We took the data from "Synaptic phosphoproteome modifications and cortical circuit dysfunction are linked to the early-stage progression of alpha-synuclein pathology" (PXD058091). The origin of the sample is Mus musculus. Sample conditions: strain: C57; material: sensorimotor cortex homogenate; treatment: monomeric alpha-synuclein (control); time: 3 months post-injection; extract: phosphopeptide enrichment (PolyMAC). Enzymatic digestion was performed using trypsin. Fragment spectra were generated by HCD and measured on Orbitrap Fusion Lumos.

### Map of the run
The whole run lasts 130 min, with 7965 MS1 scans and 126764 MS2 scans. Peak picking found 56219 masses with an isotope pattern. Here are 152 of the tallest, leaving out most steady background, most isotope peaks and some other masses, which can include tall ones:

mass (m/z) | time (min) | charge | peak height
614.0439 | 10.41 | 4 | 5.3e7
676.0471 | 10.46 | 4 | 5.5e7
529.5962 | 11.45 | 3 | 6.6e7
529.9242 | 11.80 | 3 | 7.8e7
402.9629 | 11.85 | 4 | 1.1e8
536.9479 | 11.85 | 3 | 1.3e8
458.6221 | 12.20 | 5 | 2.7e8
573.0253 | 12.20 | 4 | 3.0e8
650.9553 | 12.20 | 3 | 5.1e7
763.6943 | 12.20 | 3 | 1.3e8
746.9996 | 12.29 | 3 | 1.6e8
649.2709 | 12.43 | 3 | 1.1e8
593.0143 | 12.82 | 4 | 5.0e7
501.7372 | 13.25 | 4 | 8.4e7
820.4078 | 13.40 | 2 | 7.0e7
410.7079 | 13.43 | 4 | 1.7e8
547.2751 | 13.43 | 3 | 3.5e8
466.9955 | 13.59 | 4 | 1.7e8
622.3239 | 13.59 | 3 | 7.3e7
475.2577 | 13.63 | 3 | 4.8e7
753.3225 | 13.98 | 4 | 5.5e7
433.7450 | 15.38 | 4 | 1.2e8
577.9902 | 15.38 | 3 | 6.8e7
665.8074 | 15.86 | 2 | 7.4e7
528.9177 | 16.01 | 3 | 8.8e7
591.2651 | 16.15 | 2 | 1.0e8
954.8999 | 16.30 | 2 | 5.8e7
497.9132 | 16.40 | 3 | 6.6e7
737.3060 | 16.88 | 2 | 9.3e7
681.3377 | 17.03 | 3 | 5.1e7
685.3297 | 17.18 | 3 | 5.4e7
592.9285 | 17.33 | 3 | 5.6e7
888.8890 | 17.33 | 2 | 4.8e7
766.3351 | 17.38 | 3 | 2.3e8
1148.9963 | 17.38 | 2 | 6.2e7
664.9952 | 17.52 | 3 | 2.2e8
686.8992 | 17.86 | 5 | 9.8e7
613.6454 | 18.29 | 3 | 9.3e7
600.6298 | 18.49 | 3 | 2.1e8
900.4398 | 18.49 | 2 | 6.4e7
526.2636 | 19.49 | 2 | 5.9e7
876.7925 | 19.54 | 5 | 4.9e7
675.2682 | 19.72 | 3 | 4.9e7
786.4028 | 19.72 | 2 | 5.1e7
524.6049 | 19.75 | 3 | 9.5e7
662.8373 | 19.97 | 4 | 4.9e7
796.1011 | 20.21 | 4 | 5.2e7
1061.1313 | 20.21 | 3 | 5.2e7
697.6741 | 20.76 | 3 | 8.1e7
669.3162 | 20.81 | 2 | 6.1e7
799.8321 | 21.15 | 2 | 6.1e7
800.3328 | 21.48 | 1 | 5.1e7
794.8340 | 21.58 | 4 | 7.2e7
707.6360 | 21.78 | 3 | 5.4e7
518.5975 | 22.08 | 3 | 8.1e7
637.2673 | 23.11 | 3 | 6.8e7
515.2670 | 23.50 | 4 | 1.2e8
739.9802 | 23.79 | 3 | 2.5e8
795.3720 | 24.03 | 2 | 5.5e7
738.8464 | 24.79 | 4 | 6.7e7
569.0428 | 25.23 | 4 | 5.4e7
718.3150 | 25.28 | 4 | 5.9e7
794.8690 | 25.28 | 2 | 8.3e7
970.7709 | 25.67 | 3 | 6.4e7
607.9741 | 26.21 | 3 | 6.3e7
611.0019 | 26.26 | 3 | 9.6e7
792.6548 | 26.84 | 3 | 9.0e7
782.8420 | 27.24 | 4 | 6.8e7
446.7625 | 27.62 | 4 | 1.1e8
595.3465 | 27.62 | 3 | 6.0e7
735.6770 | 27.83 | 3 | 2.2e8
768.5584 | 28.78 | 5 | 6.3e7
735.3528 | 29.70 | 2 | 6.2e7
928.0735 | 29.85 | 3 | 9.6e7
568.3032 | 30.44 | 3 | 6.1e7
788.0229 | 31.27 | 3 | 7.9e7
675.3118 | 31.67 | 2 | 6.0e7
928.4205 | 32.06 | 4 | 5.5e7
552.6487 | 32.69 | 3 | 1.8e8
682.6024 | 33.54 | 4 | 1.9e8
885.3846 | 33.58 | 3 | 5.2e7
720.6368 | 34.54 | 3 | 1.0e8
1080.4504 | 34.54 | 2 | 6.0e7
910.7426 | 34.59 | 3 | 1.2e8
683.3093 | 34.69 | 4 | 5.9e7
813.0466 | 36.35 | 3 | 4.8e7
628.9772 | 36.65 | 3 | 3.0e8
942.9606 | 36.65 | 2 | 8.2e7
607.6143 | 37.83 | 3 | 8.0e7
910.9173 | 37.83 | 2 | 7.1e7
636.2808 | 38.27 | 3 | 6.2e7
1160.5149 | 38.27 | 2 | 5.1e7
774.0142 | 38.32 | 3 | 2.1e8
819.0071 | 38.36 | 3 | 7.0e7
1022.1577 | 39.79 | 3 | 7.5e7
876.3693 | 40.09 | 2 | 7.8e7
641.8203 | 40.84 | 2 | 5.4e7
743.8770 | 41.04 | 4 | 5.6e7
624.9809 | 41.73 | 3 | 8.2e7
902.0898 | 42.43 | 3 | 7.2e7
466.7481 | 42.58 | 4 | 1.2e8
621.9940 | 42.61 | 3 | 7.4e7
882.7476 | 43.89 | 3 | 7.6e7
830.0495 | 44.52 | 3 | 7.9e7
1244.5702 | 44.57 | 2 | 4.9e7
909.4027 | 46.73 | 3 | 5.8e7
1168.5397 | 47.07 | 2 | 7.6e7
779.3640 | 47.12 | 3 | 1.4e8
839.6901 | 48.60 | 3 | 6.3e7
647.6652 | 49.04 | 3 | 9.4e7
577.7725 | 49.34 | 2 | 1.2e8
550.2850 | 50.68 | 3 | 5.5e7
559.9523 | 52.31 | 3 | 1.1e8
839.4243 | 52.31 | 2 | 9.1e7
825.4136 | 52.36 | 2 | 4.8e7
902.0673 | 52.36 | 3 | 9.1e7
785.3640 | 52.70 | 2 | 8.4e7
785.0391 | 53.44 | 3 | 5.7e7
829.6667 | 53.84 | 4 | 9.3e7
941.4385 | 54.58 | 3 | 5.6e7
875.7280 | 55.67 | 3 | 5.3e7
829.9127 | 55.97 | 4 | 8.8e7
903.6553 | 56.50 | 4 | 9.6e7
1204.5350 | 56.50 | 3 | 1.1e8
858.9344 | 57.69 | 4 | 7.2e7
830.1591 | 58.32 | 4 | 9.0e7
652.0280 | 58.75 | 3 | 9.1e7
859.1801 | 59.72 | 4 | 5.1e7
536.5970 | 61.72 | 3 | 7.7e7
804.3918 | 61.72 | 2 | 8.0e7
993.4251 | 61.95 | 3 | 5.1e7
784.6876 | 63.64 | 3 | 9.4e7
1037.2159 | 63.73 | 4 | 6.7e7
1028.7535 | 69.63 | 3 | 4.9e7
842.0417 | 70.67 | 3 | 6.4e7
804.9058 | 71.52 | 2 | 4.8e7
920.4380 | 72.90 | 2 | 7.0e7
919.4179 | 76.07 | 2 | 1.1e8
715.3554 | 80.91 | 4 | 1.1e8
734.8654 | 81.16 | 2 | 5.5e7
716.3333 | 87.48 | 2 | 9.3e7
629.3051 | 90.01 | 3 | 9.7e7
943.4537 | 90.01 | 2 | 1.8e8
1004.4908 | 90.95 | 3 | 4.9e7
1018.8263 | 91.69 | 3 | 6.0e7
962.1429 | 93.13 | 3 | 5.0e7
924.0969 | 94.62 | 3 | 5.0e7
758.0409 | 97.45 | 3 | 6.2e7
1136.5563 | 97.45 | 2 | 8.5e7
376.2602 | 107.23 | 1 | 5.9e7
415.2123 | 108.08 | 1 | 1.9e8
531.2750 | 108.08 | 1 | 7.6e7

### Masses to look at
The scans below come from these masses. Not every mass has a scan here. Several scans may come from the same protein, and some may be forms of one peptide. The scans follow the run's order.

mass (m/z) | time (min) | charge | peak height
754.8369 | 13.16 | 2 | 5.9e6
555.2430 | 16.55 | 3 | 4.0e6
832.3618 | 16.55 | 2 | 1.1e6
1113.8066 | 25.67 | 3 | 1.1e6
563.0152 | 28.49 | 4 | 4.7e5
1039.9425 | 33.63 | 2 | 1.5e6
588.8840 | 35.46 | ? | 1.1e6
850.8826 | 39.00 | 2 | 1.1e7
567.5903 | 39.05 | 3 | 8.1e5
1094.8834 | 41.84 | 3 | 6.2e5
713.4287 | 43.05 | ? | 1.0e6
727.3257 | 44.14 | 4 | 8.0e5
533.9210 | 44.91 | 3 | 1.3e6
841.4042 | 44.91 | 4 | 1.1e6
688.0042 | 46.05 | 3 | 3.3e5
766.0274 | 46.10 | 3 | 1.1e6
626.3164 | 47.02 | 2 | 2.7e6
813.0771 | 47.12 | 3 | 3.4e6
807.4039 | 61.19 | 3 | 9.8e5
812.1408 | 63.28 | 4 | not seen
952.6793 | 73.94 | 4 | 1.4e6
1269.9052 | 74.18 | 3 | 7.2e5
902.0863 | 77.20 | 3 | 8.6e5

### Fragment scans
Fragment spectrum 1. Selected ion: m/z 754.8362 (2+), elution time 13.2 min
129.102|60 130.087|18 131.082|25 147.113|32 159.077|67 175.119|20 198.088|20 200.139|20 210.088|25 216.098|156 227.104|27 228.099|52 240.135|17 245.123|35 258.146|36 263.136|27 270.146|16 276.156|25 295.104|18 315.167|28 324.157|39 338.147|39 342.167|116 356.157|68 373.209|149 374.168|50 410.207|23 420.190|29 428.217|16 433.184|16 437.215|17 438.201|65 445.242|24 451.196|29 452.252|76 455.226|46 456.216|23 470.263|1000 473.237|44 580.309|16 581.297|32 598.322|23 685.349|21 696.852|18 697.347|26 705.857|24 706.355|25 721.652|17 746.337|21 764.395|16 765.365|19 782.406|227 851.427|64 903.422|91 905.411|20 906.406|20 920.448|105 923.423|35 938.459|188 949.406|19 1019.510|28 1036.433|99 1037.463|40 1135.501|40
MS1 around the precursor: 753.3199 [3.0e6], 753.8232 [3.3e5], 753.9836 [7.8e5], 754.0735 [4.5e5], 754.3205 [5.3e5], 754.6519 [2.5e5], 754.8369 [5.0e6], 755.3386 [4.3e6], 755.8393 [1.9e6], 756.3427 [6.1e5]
Possible sequences:
1. GTSQVSS[Phospho]PSQPPEK | confident, 99%
Source protein: [F-actin]-monooxygenase MICAL3 (Mical3, Q8CJ19)
Fragment assignments:
470.263: y4
782.406: y7
938.459: y9-H3PO4
216.098: int SQ
373.209: y3
1036.433: y9
452.252: y4-H2O
356.157: b4-H2O
159.077: b2
851.427: y8-H3PO4
129.102: y1-H2O
228.099: b3-H2O
374.168: b4
455.226: b5-H2O
473.237: b5
1135.501: y10
324.157: int PPE
258.146: y2-H2O
147.113: y1
581.297: y5-NH3
315.167: int SQV
227.104: int PE
131.082: a2
276.156: y2
445.242: a5
410.207: int PSQP
598.322: y5
685.349: y6
198.088: int SQ-H2O
949.406: y8
130.087: y1-NH3
764.395: y7-H2O
580.309: y5-H2O

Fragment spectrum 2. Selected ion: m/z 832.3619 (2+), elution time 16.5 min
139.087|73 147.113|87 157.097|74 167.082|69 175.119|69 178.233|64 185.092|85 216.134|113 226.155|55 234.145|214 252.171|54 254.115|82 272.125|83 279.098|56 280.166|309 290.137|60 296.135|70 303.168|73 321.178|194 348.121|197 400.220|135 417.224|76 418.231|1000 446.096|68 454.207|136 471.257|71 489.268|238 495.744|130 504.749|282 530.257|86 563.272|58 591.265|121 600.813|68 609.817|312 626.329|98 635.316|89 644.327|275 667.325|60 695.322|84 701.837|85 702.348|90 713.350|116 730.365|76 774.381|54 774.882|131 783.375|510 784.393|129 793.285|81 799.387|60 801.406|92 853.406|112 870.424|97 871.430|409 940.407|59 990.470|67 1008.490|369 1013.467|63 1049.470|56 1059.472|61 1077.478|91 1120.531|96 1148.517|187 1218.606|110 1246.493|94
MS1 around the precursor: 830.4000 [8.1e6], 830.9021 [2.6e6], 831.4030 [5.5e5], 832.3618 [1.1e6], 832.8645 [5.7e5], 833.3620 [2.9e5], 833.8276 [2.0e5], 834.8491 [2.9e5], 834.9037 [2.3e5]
Possible sequences:
1. YDS[Phospho]PLHSASHAPSSK | confident, 99%
Source protein: Actin-binding LIM protein 1 (Ablim1, Q8K4G5)
Fragment assignments:
418.231: y4
783.375: precursor-H3PO4 2+
871.430: y9
1008.490: y10
609.817: y12 2+
504.749: y10 2+
644.327: y13-H3PO4 2+
489.268: y5
234.145: y2
348.121: b3-H3PO4
321.178: y3
1148.517: b11-H3PO4
400.220: y4-H2O
495.744: y10-H2O 2+
784.393: y8
216.134: y2-H2O
626.329: y6
1246.493: b11
1077.478: b10-H3PO4
147.113: y1
185.092: int PS
701.837: y14-H3PO4 2+
695.322: b6-H3PO4
272.125: int PSS
254.115: int PSS-H2O
793.285: b6
157.097: int PS-CO
303.168: y3-H2O
471.257: y5-H2O
296.135: int HSA
167.082: int PS-H2O
446.096: b3
600.813: y12-H2O 2+
990.470: y10-H2O
940.407: b9-H3PO4
279.098: b2

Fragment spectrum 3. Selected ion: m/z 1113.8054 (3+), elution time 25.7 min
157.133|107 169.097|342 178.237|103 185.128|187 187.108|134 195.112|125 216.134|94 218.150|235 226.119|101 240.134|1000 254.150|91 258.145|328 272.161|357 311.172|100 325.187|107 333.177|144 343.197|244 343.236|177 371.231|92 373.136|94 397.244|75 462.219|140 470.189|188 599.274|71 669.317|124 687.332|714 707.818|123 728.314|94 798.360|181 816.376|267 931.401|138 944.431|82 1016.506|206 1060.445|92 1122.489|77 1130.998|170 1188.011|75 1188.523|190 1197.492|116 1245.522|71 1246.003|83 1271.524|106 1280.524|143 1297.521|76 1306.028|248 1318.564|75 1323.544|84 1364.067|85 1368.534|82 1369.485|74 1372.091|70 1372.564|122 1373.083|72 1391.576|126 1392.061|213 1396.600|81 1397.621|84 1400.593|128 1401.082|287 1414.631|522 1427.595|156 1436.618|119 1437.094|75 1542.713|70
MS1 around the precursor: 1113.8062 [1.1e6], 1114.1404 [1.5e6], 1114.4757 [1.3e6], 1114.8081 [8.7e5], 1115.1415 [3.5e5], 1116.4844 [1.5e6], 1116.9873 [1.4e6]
Possible sequences:
1. VSALAGPS[Phospho]SDDENEEESKPEKEDEPQEDAK | possible, 60%
2. VSALAGPSS[Phospho]DDENEEESKPEKEDEPQEDAK | possible, 40%
Source protein: E3 ubiquitin-protein ligase HECTD1 (Hectd1, Q69ZR2)
Fragment assignments for the leading candidate:
240.134: b3-H2O
687.332: y6
1414.631: y12
272.161: int SAL
169.097: b2-H2O
258.145: b3
816.376: y7
343.197: int SALA
218.150: y2
1188.523: y10
470.189: int DEPQ
185.128: int AL
798.360: y7-H2O
343.236: a4
333.177: y3
1280.524: y22-NH3 2+
462.219: y4
931.401: y8
187.108: b2
1400.593: y25-H3PO4 2+
669.317: y6-H2O
707.818: y12 2+
157.133: int AL-CO
226.119: int PQ
728.314: int PEKEDE
216.134: int SK
373.136: int ENE
371.231: b4
1060.445: y9
254.150: int SAL-H2O
1323.544: y23-H3PO4 2+
1397.621: y12-NH3
944.431: y16 2+
1188.011: y20 2+
1245.522: y21 2+
1542.713: y13

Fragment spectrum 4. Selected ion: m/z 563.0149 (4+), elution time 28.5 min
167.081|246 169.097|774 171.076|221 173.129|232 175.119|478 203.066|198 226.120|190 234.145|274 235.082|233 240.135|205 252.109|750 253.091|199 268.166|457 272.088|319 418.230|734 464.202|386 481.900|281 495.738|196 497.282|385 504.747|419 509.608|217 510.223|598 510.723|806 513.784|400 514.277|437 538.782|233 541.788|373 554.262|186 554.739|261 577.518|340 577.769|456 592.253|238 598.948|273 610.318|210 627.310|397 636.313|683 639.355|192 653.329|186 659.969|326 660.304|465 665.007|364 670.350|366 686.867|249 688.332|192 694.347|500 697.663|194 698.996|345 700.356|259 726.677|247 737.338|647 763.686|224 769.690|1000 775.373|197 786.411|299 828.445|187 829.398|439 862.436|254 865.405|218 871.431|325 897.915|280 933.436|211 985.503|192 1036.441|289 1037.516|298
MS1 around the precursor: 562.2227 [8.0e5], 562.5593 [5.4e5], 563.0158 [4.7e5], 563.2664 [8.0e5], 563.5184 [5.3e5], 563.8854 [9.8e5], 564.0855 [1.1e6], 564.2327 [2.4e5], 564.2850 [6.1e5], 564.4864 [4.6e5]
Possible sequences:
1. AS[Phospho]LASRYDSPLHSASHAPSSK | possible, 45%
2. ASLAS[Phospho]RYDSPLHSASHAPSSK | unlikely, 25%
3. ASLASRYDS[Phospho]PLHSASHAPSSK | unlikely, 15%
4. ASLASRY[Phospho]DSPLHSASHAPSSK | unlikely, 5%
Source protein: Actin-binding LIM protein 1 (Ablim1, Q8K4G5)
Fragment assignments for the leading candidate:
418.230: y4
504.747: y10 2+
871.431: y9
234.145: y2
726.677: y20 3+
933.436: b9-H3PO4
495.738: y10-H2O 2+
653.329: y13 2+

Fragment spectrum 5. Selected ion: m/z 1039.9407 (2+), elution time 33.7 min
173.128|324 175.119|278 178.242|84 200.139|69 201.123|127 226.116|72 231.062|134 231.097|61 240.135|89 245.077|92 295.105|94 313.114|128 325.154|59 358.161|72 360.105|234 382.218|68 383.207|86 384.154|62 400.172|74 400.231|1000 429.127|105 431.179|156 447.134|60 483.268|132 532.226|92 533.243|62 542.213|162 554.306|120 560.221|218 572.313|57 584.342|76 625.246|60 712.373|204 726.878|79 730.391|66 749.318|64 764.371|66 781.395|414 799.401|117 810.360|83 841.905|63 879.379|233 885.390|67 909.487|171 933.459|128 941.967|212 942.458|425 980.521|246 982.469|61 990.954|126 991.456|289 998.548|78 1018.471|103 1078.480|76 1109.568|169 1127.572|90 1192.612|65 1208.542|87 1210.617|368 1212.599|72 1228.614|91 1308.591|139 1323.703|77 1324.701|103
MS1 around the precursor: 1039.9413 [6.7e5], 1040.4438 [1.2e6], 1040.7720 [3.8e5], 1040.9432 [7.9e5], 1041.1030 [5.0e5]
Possible sequences:
1. SIDDEIT[Phospho]EAKSGTAT[Phospho]PQR | likely, 80%
2. SIDDEITEAKS[Phospho]GTAT[Phospho]PQR | unlikely, 10%
Source protein: 5'-AMP-activated protein kinase catalytic subunit alpha-1 (Prkaa1, Q5EG47)
Fragment assignments for the leading candidate:
400.231: y3
173.128: a2
991.456: precursor-H3PO4 2+ iso1
175.119: y1
360.105: int DDE
879.379: y8-H2O
560.221: b5
712.373: y7-H3PO4
542.213: b5-H2O
431.179: b4
1308.591: y12-H3PO4
231.062: int DD
483.268: y4-H3PO4
201.123: b2
990.954: precursor-H3PO4 2+
554.306: y5-H3PO4
799.401: y8-H3PO4
295.105: int IT[Phospho]
245.077: int DE
532.226: a5
1127.572: y11-H3PO4
1208.542: y11-NH3
383.207: y3-NH3
810.360: y7
998.548: y10-H3PO4
358.161: int DEI
200.139: int AK
382.218: y3-H2O
885.390: b8-H3PO4

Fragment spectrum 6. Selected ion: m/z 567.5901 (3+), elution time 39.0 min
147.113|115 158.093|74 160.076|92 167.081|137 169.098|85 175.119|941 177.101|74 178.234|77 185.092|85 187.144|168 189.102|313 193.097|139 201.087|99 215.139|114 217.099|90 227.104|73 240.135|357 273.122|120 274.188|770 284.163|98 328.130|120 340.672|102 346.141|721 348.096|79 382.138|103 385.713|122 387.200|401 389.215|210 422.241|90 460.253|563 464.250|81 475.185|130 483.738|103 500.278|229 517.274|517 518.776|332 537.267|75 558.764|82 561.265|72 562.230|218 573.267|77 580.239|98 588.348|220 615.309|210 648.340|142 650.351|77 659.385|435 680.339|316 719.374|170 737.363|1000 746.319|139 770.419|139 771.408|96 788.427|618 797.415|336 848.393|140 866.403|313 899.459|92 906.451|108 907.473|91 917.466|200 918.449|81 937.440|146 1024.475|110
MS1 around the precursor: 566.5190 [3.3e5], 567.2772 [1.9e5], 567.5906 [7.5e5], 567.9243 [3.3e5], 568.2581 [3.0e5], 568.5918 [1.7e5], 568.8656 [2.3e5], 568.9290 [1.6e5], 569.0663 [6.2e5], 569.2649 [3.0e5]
Possible sequences:
1. TLS[Phospho]PTPSAEGYQDVR | probable, 95%
Source protein: Actin-binding LIM protein 1 (Ablim1, Q8K4G5)
Fragment assignments:
737.363: y6
175.119: y1
274.188: y2
517.274: y4
680.339: y5
866.403: y7
562.230: b5-H2O
389.215: y3
187.144: a2
937.440: y8
848.393: y7-H2O
746.319: b7-H2O
167.081: int PS-H2O
215.139: b2
1024.475: y9
382.138: b3
340.672: y5 2+
201.087: int AE
284.163: b3-H3PO4
580.239: b5
185.092: int PS
158.093: y1-NH3
561.265: y10 2+

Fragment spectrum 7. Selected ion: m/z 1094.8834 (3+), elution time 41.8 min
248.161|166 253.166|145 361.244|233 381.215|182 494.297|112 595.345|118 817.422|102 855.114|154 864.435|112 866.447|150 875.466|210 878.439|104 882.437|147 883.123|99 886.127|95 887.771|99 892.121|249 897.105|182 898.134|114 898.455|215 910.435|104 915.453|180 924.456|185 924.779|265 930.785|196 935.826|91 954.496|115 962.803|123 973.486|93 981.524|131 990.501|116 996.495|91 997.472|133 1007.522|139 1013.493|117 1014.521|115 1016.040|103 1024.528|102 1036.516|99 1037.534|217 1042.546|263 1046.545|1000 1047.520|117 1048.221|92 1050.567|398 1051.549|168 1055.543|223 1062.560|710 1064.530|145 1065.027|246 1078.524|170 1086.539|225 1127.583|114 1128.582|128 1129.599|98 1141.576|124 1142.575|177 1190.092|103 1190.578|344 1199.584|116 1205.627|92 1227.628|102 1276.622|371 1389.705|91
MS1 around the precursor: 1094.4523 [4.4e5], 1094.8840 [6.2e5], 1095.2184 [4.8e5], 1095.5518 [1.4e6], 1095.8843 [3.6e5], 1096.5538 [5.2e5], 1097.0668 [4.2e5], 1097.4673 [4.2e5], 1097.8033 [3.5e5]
Possible sequences:
1. LRPTRTSSESIY[Phospho]SRPGSSIPGSPGHTIYAK | unlikely, 15%
2. LRPTRTS[Phospho]SESIYSRPGSSIPGSPGHTIYAK | unlikely, 5%
3. LRPTRTSS[Phospho]ESIYSRPGSSIPGSPGHTIYAK | unlikely, 5%
4. LRPT[Phospho]RTSSESIYSRPGSSIPGSPGHTIYAK | unlikely, 5%
Source protein: a variant or close relative of Actin-binding LIM protein 1 (Ablim1, Q8K4G5), if the peptide is right
Fragment assignments for the leading candidate:
1190.578: b22-NH3 2+
381.215: y3
1078.524: b19 2+
253.166: b2-NH3
1128.582: y11 iso1
595.345: y5
1127.583: y11
494.297: y4

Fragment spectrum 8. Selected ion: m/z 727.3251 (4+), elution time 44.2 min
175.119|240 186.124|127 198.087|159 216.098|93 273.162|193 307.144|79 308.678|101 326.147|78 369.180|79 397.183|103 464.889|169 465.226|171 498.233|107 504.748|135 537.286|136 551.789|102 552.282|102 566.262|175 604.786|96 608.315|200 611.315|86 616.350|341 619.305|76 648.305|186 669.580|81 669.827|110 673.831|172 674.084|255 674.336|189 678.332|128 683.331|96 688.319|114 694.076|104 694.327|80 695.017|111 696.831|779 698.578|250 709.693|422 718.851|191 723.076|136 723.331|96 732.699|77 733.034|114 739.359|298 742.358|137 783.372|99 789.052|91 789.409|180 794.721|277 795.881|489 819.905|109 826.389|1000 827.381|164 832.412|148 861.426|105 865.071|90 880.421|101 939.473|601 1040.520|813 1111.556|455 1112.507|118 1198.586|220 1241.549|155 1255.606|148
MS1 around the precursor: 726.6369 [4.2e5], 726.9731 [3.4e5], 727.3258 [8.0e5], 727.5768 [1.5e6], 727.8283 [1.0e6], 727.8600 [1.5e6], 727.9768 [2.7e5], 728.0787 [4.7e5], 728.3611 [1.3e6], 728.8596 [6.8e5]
Possible sequences:
1. QSLGES[Phospho]PRTLS[Phospho]PTPSAEGYQDVRDR | possible, 60%
2. QSLGES[Phospho]PRT[Phospho]LSPTPSAEGYQDVRDR | unlikely, 20%
3. QSLGESPRT[Phospho]LS[Phospho]PTPSAEGYQDVRDR | unlikely, 5%
Source protein: Actin-binding LIM protein 1 (Ablim1, Q8K4G5)
Fragment assignments for the leading candidate:
696.831: y12 2+
795.881: y14 2+
175.119: y1
273.162: y4 2+
648.305: y11 2+
566.262: b10-H2O 2+
465.226: y12 3+ iso1
464.889: y12 3+
198.087: b2-H2O
742.358: y19 3+
723.076: precursor-NH3 4+
504.748: y8 2+
688.319: y12-NH3 2+
723.331: precursor-NH3 4+ iso1
604.786: y10 2+
216.098: b2
369.180: b4-NH3
Likely also present: AGAGSATLSMAYAGAR (2+, m/z 727.86): y6 608.315, y7 739.359, y8 826.389, y9 939.473, y10 1040.520, y11 1111.556, y12 1198.586, y13 1255.606

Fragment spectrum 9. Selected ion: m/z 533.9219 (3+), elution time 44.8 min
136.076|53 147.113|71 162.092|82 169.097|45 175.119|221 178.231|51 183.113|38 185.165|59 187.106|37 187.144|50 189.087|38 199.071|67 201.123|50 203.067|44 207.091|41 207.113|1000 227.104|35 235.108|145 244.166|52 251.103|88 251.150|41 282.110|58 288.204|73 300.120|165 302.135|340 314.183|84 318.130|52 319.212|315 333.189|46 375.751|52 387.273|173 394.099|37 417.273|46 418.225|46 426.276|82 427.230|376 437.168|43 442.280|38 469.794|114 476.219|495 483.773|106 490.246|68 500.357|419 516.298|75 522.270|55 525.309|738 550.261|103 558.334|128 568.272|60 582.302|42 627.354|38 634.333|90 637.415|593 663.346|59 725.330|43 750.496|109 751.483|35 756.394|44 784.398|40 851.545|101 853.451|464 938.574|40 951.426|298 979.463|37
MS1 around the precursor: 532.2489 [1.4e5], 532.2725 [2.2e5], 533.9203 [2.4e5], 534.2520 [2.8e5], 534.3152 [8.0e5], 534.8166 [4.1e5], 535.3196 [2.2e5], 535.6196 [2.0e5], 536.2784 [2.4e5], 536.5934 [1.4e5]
Possible sequences:
1. SFSDVLPES[Phospho]PKSAR | confident, 99%
Source protein: GTPase-activating Rap/Ran-GAP domain-like protein 3 (Garnl3, Q3V0G7)
Fragment assignments:
207.113: a2
476.219: y8 2+
853.451: y8-H3PO4
427.230: y8-H3PO4 2+
302.135: int SDV
951.426: y8
175.119: y1
235.108: b2
558.334: y5
483.773: y9-H3PO4 2+
634.333: y12-H3PO4 2+
314.183: y6-H3PO4 2+
333.189: y3
756.394: y7-H3PO4
203.067: int SD
725.330: y6
437.168: b4
627.354: y6-H3PO4
394.099: int PES[Phospho]
227.104: int PE

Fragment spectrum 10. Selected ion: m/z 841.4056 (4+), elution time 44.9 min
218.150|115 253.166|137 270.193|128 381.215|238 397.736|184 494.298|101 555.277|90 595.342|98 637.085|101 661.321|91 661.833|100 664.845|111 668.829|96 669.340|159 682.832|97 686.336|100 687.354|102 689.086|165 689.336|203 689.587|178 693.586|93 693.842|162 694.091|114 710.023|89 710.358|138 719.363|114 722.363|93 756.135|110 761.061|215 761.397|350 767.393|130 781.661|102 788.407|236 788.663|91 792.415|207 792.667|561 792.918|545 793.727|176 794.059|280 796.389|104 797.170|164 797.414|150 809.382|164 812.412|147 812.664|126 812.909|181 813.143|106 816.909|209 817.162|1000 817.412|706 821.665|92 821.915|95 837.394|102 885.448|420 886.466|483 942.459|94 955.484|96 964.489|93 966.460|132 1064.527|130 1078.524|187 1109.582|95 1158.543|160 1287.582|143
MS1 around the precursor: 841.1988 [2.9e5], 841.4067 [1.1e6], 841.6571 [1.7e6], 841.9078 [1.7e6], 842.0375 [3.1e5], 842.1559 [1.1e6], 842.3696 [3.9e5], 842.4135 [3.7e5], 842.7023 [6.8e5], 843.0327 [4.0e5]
Possible sequences:
1. LRPTRTS[Phospho]SESIYSRPGSSIPGS[Phospho]PGHTIYAK | unlikely, 25%
2. LRPT[Phospho]RTSSESIYSRPGSSIPGS[Phospho]PGHTIYAK | unlikely, 10%
3. LRPTRT[Phospho]SSESIYSRPGSSIPGS[Phospho]PGHTIYAK | unlikely, 10%
4. LRPTRTSSES[Phospho]IYSRPGSSIPGS[Phospho]PGHTIYAK | unlikely, 10%
Source protein: a variant or close relative of Actin-binding LIM protein 1 (Ablim1, Q8K4G5), if the peptide is right
Fragment assignments for the leading candidate:
886.466: y8
381.215: y3
816.909: precursor-H3PO4 4+
1078.524: b19 2+
397.736: b7-H3PO4 2+
669.340: int PGHTIY
1287.582: b23 2+
253.166: b2-NH3
270.193: b2
218.150: y2
719.363: b19 3+
687.354: b12-H3PO4 2+
494.298: y4
595.342: y5
955.484: y9-H3PO4
1109.582: y11-H3PO4

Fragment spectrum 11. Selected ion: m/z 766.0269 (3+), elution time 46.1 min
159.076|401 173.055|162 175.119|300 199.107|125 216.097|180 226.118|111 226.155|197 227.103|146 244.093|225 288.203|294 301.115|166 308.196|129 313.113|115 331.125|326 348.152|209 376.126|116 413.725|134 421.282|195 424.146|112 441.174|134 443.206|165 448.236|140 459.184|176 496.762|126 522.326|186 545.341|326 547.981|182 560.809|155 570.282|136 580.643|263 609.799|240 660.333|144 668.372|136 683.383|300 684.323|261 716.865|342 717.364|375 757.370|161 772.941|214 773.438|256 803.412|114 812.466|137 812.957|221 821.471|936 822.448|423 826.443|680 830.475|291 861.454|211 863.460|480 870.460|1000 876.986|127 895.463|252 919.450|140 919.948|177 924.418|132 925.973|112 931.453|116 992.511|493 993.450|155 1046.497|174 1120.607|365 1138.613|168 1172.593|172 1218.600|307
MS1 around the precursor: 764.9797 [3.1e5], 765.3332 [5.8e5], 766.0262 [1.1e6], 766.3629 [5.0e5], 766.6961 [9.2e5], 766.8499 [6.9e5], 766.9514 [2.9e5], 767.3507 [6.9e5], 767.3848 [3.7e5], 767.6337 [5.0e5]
Possible sequences:
1. SAGDQPPLLTPKS[Phospho]PS[Phospho]DKELR | confident, 98%
Source protein: [F-actin]-monooxygenase MICAL3 (Mical3, Q8CJ19)
Fragment assignments:
870.460: y15-H3PO4 2+
826.443: y7-H3PO4
159.076: b2
717.364: y12-H3PO4 2+ iso1
716.865: y12-H3PO4 2+
545.341: y4
331.125: b4
175.119: y1
288.203: y2
609.799: y10-H3PO4 2+
244.093: int AGD
861.454: b9-H2O
421.282: int PPLL
522.326: int PPLLT
216.097: b3
919.948: y15 2+ iso1
459.184: b5
301.115: int GDQ
919.450: y15 2+
413.725: y7-H3PO4 2+
441.174: b5-H2O
924.418: y7
308.196: int PPL
313.113: b4-H2O

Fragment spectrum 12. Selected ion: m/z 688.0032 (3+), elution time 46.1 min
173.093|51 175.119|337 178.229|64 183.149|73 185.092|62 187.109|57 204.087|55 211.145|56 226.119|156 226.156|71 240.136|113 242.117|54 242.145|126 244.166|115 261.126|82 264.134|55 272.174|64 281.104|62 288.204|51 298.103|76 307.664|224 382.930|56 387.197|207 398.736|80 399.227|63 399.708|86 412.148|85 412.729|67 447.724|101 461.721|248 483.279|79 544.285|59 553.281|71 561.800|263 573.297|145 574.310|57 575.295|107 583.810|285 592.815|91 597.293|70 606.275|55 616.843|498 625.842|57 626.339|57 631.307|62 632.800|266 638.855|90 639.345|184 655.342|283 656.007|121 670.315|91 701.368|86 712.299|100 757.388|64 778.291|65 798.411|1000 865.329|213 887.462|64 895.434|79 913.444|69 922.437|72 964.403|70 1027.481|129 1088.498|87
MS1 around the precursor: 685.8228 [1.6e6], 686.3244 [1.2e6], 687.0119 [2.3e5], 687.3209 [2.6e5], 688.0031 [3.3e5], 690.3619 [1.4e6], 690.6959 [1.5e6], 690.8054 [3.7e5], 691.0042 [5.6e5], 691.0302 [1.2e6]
Possible sequences:
1. RRTS[Phospho]MPLLNDPQSVPDR | likely, 65%
2. RRT[Phospho]SMPLLNDPQSVPDR | unlikely, 30%
Source protein: Diacylglycerol kinase iota (Dgki, D3YWQ0)
Fragment assignments for the leading candidate:
798.411: y7
175.119: y1
583.810: b10-H3PO4 2+
655.342: precursor-H3PO4 3+
632.800: b10 2+
461.721: b7 2+
307.664: b5-H3PO4 2+
387.197: y3
226.119: int PQ
573.297: y5
1027.481: y9
242.145: b4-H3PO4 2+
575.295: b9 2+
712.299: b5
399.708: y7 2+
701.368: y6
483.279: b4-H3PO4
895.434: y8-H2O
183.149: int PL-CO
922.437: b7
913.444: y8
412.729: b7-H3PO4 2+
187.109: int SV
211.145: int PL

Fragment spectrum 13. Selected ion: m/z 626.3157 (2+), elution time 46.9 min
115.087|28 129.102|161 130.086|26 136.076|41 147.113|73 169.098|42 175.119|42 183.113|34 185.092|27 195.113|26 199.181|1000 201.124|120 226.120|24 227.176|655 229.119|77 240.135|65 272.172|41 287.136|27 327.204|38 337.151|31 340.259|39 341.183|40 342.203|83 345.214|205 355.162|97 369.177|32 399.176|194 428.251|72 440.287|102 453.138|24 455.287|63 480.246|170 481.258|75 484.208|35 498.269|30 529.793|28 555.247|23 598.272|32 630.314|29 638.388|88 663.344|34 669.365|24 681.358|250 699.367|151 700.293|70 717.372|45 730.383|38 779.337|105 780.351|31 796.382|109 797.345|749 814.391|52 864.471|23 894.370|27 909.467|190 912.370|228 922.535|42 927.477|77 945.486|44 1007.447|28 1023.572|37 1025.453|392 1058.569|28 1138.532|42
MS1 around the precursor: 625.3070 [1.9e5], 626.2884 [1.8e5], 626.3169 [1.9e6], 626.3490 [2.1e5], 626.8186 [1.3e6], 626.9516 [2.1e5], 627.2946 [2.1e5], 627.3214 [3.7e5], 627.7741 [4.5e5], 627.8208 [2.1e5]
Possible sequences:
1. LLLDPSST[Phospho]PTK | probable, 90%
2. LLLDPSS[Phospho]TPTK | unlikely, 5%
Source protein: Ragulator complex protein LAMTOR1 (Lamtor1, Q9CQ22)
Fragment assignments for the leading candidate:
199.181: a2
797.345: y7
227.176: b2
1025.453: y9
912.370: y8
345.214: y3
399.176: y7 2+
129.102: y1-H2O
699.367: y7-H3PO4
779.337: y7-H2O
342.203: int LLD
927.477: y9-H3PO4
147.113: y1
428.251: y4-H3PO4
700.293: y6
455.287: b4
814.391: y8-H3PO4
1138.532: y10
340.259: b3
327.204: y3-H2O
1007.447: y9-H2O
185.092: int PS
894.370: y8-H2O
130.086: y1-NH3
453.138: int PSST[Phospho]
Likely also present: DLTGQVPTPPVK (2+, m/z 626.35): b2 229.119, y4 440.287, y6 638.388, b9 909.467, y9 922.535

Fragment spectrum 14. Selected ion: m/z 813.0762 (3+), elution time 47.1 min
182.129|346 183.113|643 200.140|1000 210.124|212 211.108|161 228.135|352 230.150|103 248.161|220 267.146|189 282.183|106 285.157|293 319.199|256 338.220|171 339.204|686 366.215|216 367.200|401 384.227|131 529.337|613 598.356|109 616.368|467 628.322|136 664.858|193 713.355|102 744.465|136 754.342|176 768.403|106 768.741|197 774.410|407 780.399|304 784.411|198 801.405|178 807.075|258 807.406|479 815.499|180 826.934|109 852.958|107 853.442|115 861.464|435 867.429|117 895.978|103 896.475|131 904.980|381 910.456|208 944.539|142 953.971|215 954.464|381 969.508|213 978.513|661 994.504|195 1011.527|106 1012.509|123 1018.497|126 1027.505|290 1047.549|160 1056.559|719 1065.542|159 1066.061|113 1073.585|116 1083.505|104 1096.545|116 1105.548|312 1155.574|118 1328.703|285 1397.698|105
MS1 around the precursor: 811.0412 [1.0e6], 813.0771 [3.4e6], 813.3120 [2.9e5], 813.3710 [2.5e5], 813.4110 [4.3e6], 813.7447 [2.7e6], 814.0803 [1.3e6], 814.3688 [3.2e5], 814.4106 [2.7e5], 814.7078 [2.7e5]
Possible sequences:
1. QVGVFSPARS[Phospho]PGTEEAKSPLATK | confident, 98%
Source protein: [F-actin]-monooxygenase MICAL3 (Mical3, Q8CJ19)
Fragment assignments:
200.140: a2
1056.559: y10-NH3
978.513: y19-H3PO4 2+
529.337: y5
807.406: precursor-NH3 3+
616.368: y6
861.464: y17-H3PO4 2+
367.200: b4-NH3
954.464: y18 2+ iso1
904.980: y18-H3PO4 2+
228.135: b2
1105.548: y21 2+
285.157: b3
1027.505: y19 2+
1328.703: y13
807.075: precursor-H2O 3+
319.199: y3
248.161: y2
366.215: b4-H2O
953.971: y18 2+
210.124: b2-H2O
910.456: y17 2+
664.858: y13 2+
267.146: b3-H2O
815.499: y8
211.108: b2-NH3
944.539: y9
744.465: y7
384.227: b4
1018.497: y19-H2O 2+
1073.585: y10
1096.545: y21-H2O 2+
598.356: y6-H2O
282.183: int PLA
768.403: b8-H2O
230.150: y2-H2O

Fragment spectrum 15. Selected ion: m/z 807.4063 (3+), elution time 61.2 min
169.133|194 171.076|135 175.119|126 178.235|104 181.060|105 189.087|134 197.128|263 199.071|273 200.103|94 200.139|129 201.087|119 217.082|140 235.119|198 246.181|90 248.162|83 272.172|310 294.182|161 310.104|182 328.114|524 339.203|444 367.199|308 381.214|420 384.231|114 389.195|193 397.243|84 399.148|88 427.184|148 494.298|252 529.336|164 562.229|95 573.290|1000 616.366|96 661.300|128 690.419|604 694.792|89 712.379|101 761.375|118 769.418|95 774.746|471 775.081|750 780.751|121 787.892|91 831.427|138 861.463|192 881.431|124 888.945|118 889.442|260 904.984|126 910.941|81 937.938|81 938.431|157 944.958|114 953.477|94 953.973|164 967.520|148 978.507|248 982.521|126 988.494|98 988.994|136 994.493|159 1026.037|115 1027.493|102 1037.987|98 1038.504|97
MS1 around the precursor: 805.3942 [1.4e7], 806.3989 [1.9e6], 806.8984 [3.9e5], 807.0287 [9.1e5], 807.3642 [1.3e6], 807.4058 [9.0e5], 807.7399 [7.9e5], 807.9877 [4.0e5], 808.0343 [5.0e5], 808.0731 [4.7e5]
Against scan 14, this peptide measures about 17.01 Da lighter. Shared peaks include scan 14's y2, y5, y6, y18 2+ and y19 2+.
Possible sequences:
1. [Gln->pyro-Glu]-QVGVFSPARS[Phospho]PGTEEAKSPLATK | likely, 65%
2. [Gln->pyro-Glu]-QVGVFSPARSPGTEEAKS[Phospho]PLATK | unlikely, 15%
3. [Gln->pyro-Glu]-QVGVFSPARSPGT[Phospho]EEAKSPLATK | unlikely, 10%
Source protein: [F-actin]-monooxygenase MICAL3 (Mical3, Q8CJ19)
Fragment assignments for the leading candidate:
775.081: precursor-H3PO4 3+ iso1
774.746: precursor-H3PO4 3+
339.203: a4
367.199: b4
978.507: y19-H3PO4 2+
861.463: y17-H3PO4 2+
529.336: y5
953.973: y18 2+
904.984: y18-H3PO4 2+
944.958: y18-H2O 2+
1027.493: y19 2+
616.366: y6
248.162: y2

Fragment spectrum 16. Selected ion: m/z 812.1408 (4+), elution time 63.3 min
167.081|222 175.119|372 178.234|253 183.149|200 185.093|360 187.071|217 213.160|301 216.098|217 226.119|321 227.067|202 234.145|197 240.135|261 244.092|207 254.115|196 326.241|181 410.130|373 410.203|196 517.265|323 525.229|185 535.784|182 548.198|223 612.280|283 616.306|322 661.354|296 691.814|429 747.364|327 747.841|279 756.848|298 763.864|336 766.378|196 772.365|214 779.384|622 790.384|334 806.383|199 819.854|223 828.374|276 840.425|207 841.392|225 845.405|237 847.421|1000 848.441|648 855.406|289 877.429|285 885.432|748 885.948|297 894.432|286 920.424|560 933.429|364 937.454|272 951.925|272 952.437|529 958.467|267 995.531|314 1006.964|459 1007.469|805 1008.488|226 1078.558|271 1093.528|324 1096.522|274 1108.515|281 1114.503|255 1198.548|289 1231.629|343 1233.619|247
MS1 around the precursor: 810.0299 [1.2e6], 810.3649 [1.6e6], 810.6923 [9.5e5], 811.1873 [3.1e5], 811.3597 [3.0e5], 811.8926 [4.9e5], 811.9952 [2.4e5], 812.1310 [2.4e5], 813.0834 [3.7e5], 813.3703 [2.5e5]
Possible sequences:
1. GASAHTSPQT[Phospho]PPARDTPLFPSSLGEGEIQSK isolated at M+2 | possible, 55%
2. GASAHTS[Phospho]PQTPPARDTPLFPSSLGEGEIQSK isolated at M+2 | unlikely, 20%
3. GASAHTSPQTPPARDT[Phospho]PLFPSSLGEGEIQSK isolated at M+2 | unlikely, 10%
Source protein: GTPase-activating Rap/Ran-GAP domain-like protein 3 (Garnl3, Q3V0G7)
Fragment assignments for the leading candidate:
847.421: y8
1007.469: b19 2+ iso1
779.384: b16-H3PO4 2+
920.424: b10-H3PO4
1006.964: b19 2+
933.429: b18 2+
1231.629: y12
790.384: y7
1093.528: b22-H3PO4 2+
616.306: y12 2+
661.354: y6
894.432: y17-NH3 2+
612.280: b7
828.374: b16 2+
819.854: b16-NH3 2+
216.098: b3
244.092: int GEG
234.145: y2
254.115: b6-H2O 2+

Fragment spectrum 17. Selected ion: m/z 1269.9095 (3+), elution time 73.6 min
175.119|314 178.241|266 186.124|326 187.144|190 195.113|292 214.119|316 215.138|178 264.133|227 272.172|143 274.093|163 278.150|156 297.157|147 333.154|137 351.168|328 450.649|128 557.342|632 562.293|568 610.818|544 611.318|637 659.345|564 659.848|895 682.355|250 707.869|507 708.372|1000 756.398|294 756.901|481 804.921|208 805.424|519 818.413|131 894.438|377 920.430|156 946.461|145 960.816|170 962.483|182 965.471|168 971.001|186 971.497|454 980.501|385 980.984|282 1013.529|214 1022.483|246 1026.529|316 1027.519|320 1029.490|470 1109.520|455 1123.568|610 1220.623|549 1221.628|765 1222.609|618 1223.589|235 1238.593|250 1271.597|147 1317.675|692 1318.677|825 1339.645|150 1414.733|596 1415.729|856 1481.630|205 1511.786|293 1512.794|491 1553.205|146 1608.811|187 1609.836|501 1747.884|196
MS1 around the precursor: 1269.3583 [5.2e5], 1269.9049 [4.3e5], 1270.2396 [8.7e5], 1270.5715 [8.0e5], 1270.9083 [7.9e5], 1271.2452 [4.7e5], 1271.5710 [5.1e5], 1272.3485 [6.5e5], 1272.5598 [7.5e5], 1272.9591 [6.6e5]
Possible sequences:
1. TLGSQS[Phospho]FNTSDSTMLT[Phospho]PPSSPPPPPPPNEEPATLR | unlikely, 10%
2. TLGSQS[Phospho]FNTSDSTMLTPPSS[Phospho]PPPPPPPNEEPATLR | unlikely, 10%
3. TLGS[Phospho]QSFNTSDSTMLT[Phospho]PPSSPPPPPPPNEEPATLR | unlikely, 5%
4. TLGS[Phospho]QSFNTSDSTMLTPPSS[Phospho]PPPPPPPNEEPATLR | unlikely, 5%
Source protein: [F-actin]-monooxygenase MICAL3 (Mical3, Q8CJ19), if the peptide is right
Fragment assignments for the leading candidate:
659.848: y12 2+ iso1
1415.729: y13 iso1
1318.677: y12 iso1
1221.628: y11 iso1
1317.675: y12
611.318: y11 2+ iso1
557.342: y5
1123.568: y10
1414.733: y13
562.293: y10 2+
659.345: y12 2+
1220.623: y11
610.818: y11 2+
707.869: y13 2+
1512.794: y14 iso1
756.901: y14 2+ iso1
980.501: y19-NH3 2+
186.124: y3-H2O 2+
1026.529: y9
175.119: y1
756.398: y14 2+
1511.786: y14
804.921: y15 2+
187.144: a2
1608.811: y15
215.138: b2

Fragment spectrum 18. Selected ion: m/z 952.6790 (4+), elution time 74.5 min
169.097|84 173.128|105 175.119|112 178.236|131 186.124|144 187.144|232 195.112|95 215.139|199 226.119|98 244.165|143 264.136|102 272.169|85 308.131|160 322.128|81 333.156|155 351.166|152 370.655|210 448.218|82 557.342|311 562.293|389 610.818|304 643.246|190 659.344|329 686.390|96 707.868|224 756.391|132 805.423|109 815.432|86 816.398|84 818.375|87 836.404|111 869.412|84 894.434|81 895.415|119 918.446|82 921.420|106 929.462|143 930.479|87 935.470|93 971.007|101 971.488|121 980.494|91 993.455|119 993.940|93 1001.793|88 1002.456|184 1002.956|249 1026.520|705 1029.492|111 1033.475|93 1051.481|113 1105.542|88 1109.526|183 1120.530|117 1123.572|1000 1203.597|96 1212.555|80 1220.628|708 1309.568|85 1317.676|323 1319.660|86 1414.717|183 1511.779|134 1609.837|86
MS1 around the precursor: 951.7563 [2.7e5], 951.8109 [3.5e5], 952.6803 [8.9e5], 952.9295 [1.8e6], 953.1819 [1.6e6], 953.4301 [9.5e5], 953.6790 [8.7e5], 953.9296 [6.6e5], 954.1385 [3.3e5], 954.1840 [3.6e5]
Possible sequences: not identified

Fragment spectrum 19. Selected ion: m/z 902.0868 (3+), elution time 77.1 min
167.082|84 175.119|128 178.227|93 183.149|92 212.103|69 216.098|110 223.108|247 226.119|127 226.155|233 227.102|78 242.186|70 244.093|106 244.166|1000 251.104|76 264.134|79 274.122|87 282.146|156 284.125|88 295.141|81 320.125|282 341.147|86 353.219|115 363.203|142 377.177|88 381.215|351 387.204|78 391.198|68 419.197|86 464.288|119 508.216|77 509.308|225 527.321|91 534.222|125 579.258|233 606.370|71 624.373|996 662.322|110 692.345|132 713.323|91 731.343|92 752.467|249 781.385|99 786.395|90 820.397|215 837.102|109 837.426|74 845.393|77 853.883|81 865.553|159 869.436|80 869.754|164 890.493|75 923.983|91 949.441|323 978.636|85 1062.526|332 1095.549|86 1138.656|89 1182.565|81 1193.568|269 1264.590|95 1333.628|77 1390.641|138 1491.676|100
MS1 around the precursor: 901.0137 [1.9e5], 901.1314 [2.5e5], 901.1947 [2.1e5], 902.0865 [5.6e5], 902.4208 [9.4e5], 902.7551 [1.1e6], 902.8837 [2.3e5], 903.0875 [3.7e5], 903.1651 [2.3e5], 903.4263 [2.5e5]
Possible sequences:
1. SYS[Phospho]VDKS[Phospho]PQDEGLC[Carbamidomethyl]LLKPPSVPK | probable, 90%
2. S[Phospho]YSVDKS[Phospho]PQDEGLC[Carbamidomethyl]LLKPPSVPK | unlikely, 10%
Source protein: [F-actin]-monooxygenase MICAL3 (Mical3, Q8CJ19)
Fragment assignments for the leading candidate:
244.166: y2
624.373: y6
381.215: int PPSV
320.125: b3-H3PO4
752.467: y7
223.108: a2
226.155: y2-H2O
509.308: y5-H2O
865.553: y8
282.146: int PPS
226.119: int PQ
534.222: b5-H3PO4
216.098: int QD-CO
662.322: b6-H3PO4
244.093: int QD
527.321: y5
923.983: y17-H3PO4 2+
274.122: int LC[Carbamidomethyl]
341.147: int PQD
419.197: b4-H3PO4
978.636: y9
264.134: int PPS-H2O
387.204: int LC[Carbamidomethyl]L
251.104: b2
242.186: int LK

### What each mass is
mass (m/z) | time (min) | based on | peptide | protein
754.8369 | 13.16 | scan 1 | GTSQVSS[Phospho]PSQPPEK | Mical3
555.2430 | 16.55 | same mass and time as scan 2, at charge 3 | YDS[Phospho]PLHSASHAPSSK | Ablim1
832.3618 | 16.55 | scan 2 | YDS[Phospho]PLHSASHAPSSK | Ablim1
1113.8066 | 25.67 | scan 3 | VSALAGPS[Phospho]SDDENEEESKPEKEDEPQEDAK (site uncertain) | Hectd1
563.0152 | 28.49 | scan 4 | AS[Phospho]LASRYDSPLHSASHAPSSK (site uncertain) | Ablim1
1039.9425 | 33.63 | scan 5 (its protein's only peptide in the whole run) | SIDDEIT[Phospho]EAKSGTAT[Phospho]PQR (site uncertain) | Prkaa1 (rests on one peptide)
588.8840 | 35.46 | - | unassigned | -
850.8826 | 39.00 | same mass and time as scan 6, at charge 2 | TLS[Phospho]PTPSAEGYQDVR | Ablim1
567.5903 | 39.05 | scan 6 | TLS[Phospho]PTPSAEGYQDVR | Ablim1
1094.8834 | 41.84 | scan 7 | LRPTRTSSESIY[Phospho]SRPGSSIPGSPGHTIYAK (only a guess) | a variant or close relative of Ablim1, if the peptide is right
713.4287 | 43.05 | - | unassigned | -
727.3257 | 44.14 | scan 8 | QSLGES[Phospho]PRTLS[Phospho]PTPSAEGYQDVRDR (site uncertain) | Ablim1
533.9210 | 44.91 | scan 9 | SFSDVLPES[Phospho]PKSAR | Garnl3
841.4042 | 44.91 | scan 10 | LRPTRTS[Phospho]SESIYSRPGSSIPGS[Phospho]PGHTIYAK (only a guess) | a variant or close relative of Ablim1, if the peptide is right
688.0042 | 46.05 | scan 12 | RRTS[Phospho]MPLLNDPQSVPDR (site uncertain) | Dgki
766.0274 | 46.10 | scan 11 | SAGDQPPLLTPKS[Phospho]PS[Phospho]DKELR | Mical3
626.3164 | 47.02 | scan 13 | LLLDPSST[Phospho]PTK (site uncertain) | Lamtor1
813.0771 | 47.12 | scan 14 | QVGVFSPARS[Phospho]PGTEEAKSPLATK | Mical3
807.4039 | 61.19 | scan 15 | [Gln->pyro-Glu]-QVGVFSPARS[Phospho]PGTEEAKSPLATK (site uncertain) | Mical3
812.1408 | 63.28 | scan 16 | GASAHTSPQT[Phospho]PPARDTPLFPSSLGEGEIQSK isolated at M+2 (site uncertain) | Garnl3
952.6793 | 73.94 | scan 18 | unassigned | -
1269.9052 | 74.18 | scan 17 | TLGSQS[Phospho]FNTSDSTMLT[Phospho]PPSSPPPPPPPNEEPATLR (only a guess) | Mical3, if the peptide is right
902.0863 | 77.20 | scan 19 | SYS[Phospho]VDKS[Phospho]PQDEGLC[Carbamidomethyl]LLKPPSVPK (site uncertain) | Mical3

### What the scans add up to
- Scans 1, 11, 14, 15 and 19: 4 peptides of [F-actin]-monooxygenase MICAL3 (Mical3, Q8CJ19). These scans cover residues 1148-1184, 1363-1385 and 1392-1411 of its 1993 residues. Scan 17 may belong here too.
- Scans 2, 4, 6 and 8: 4 peptides of Actin-binding LIM protein 1 (Ablim1, Q8K4G5). These scans cover residues 465-489 and 715-735 of its 861 residues. Scans 7 and 10 may belong here too.
- Scans 9 and 16: 2 peptides of GTPase-activating Rap/Ran-GAP domain-like protein 3 (Garnl3, Q3V0G7). These scans cover residues 447-460 and 842-872 of its 1038 residues.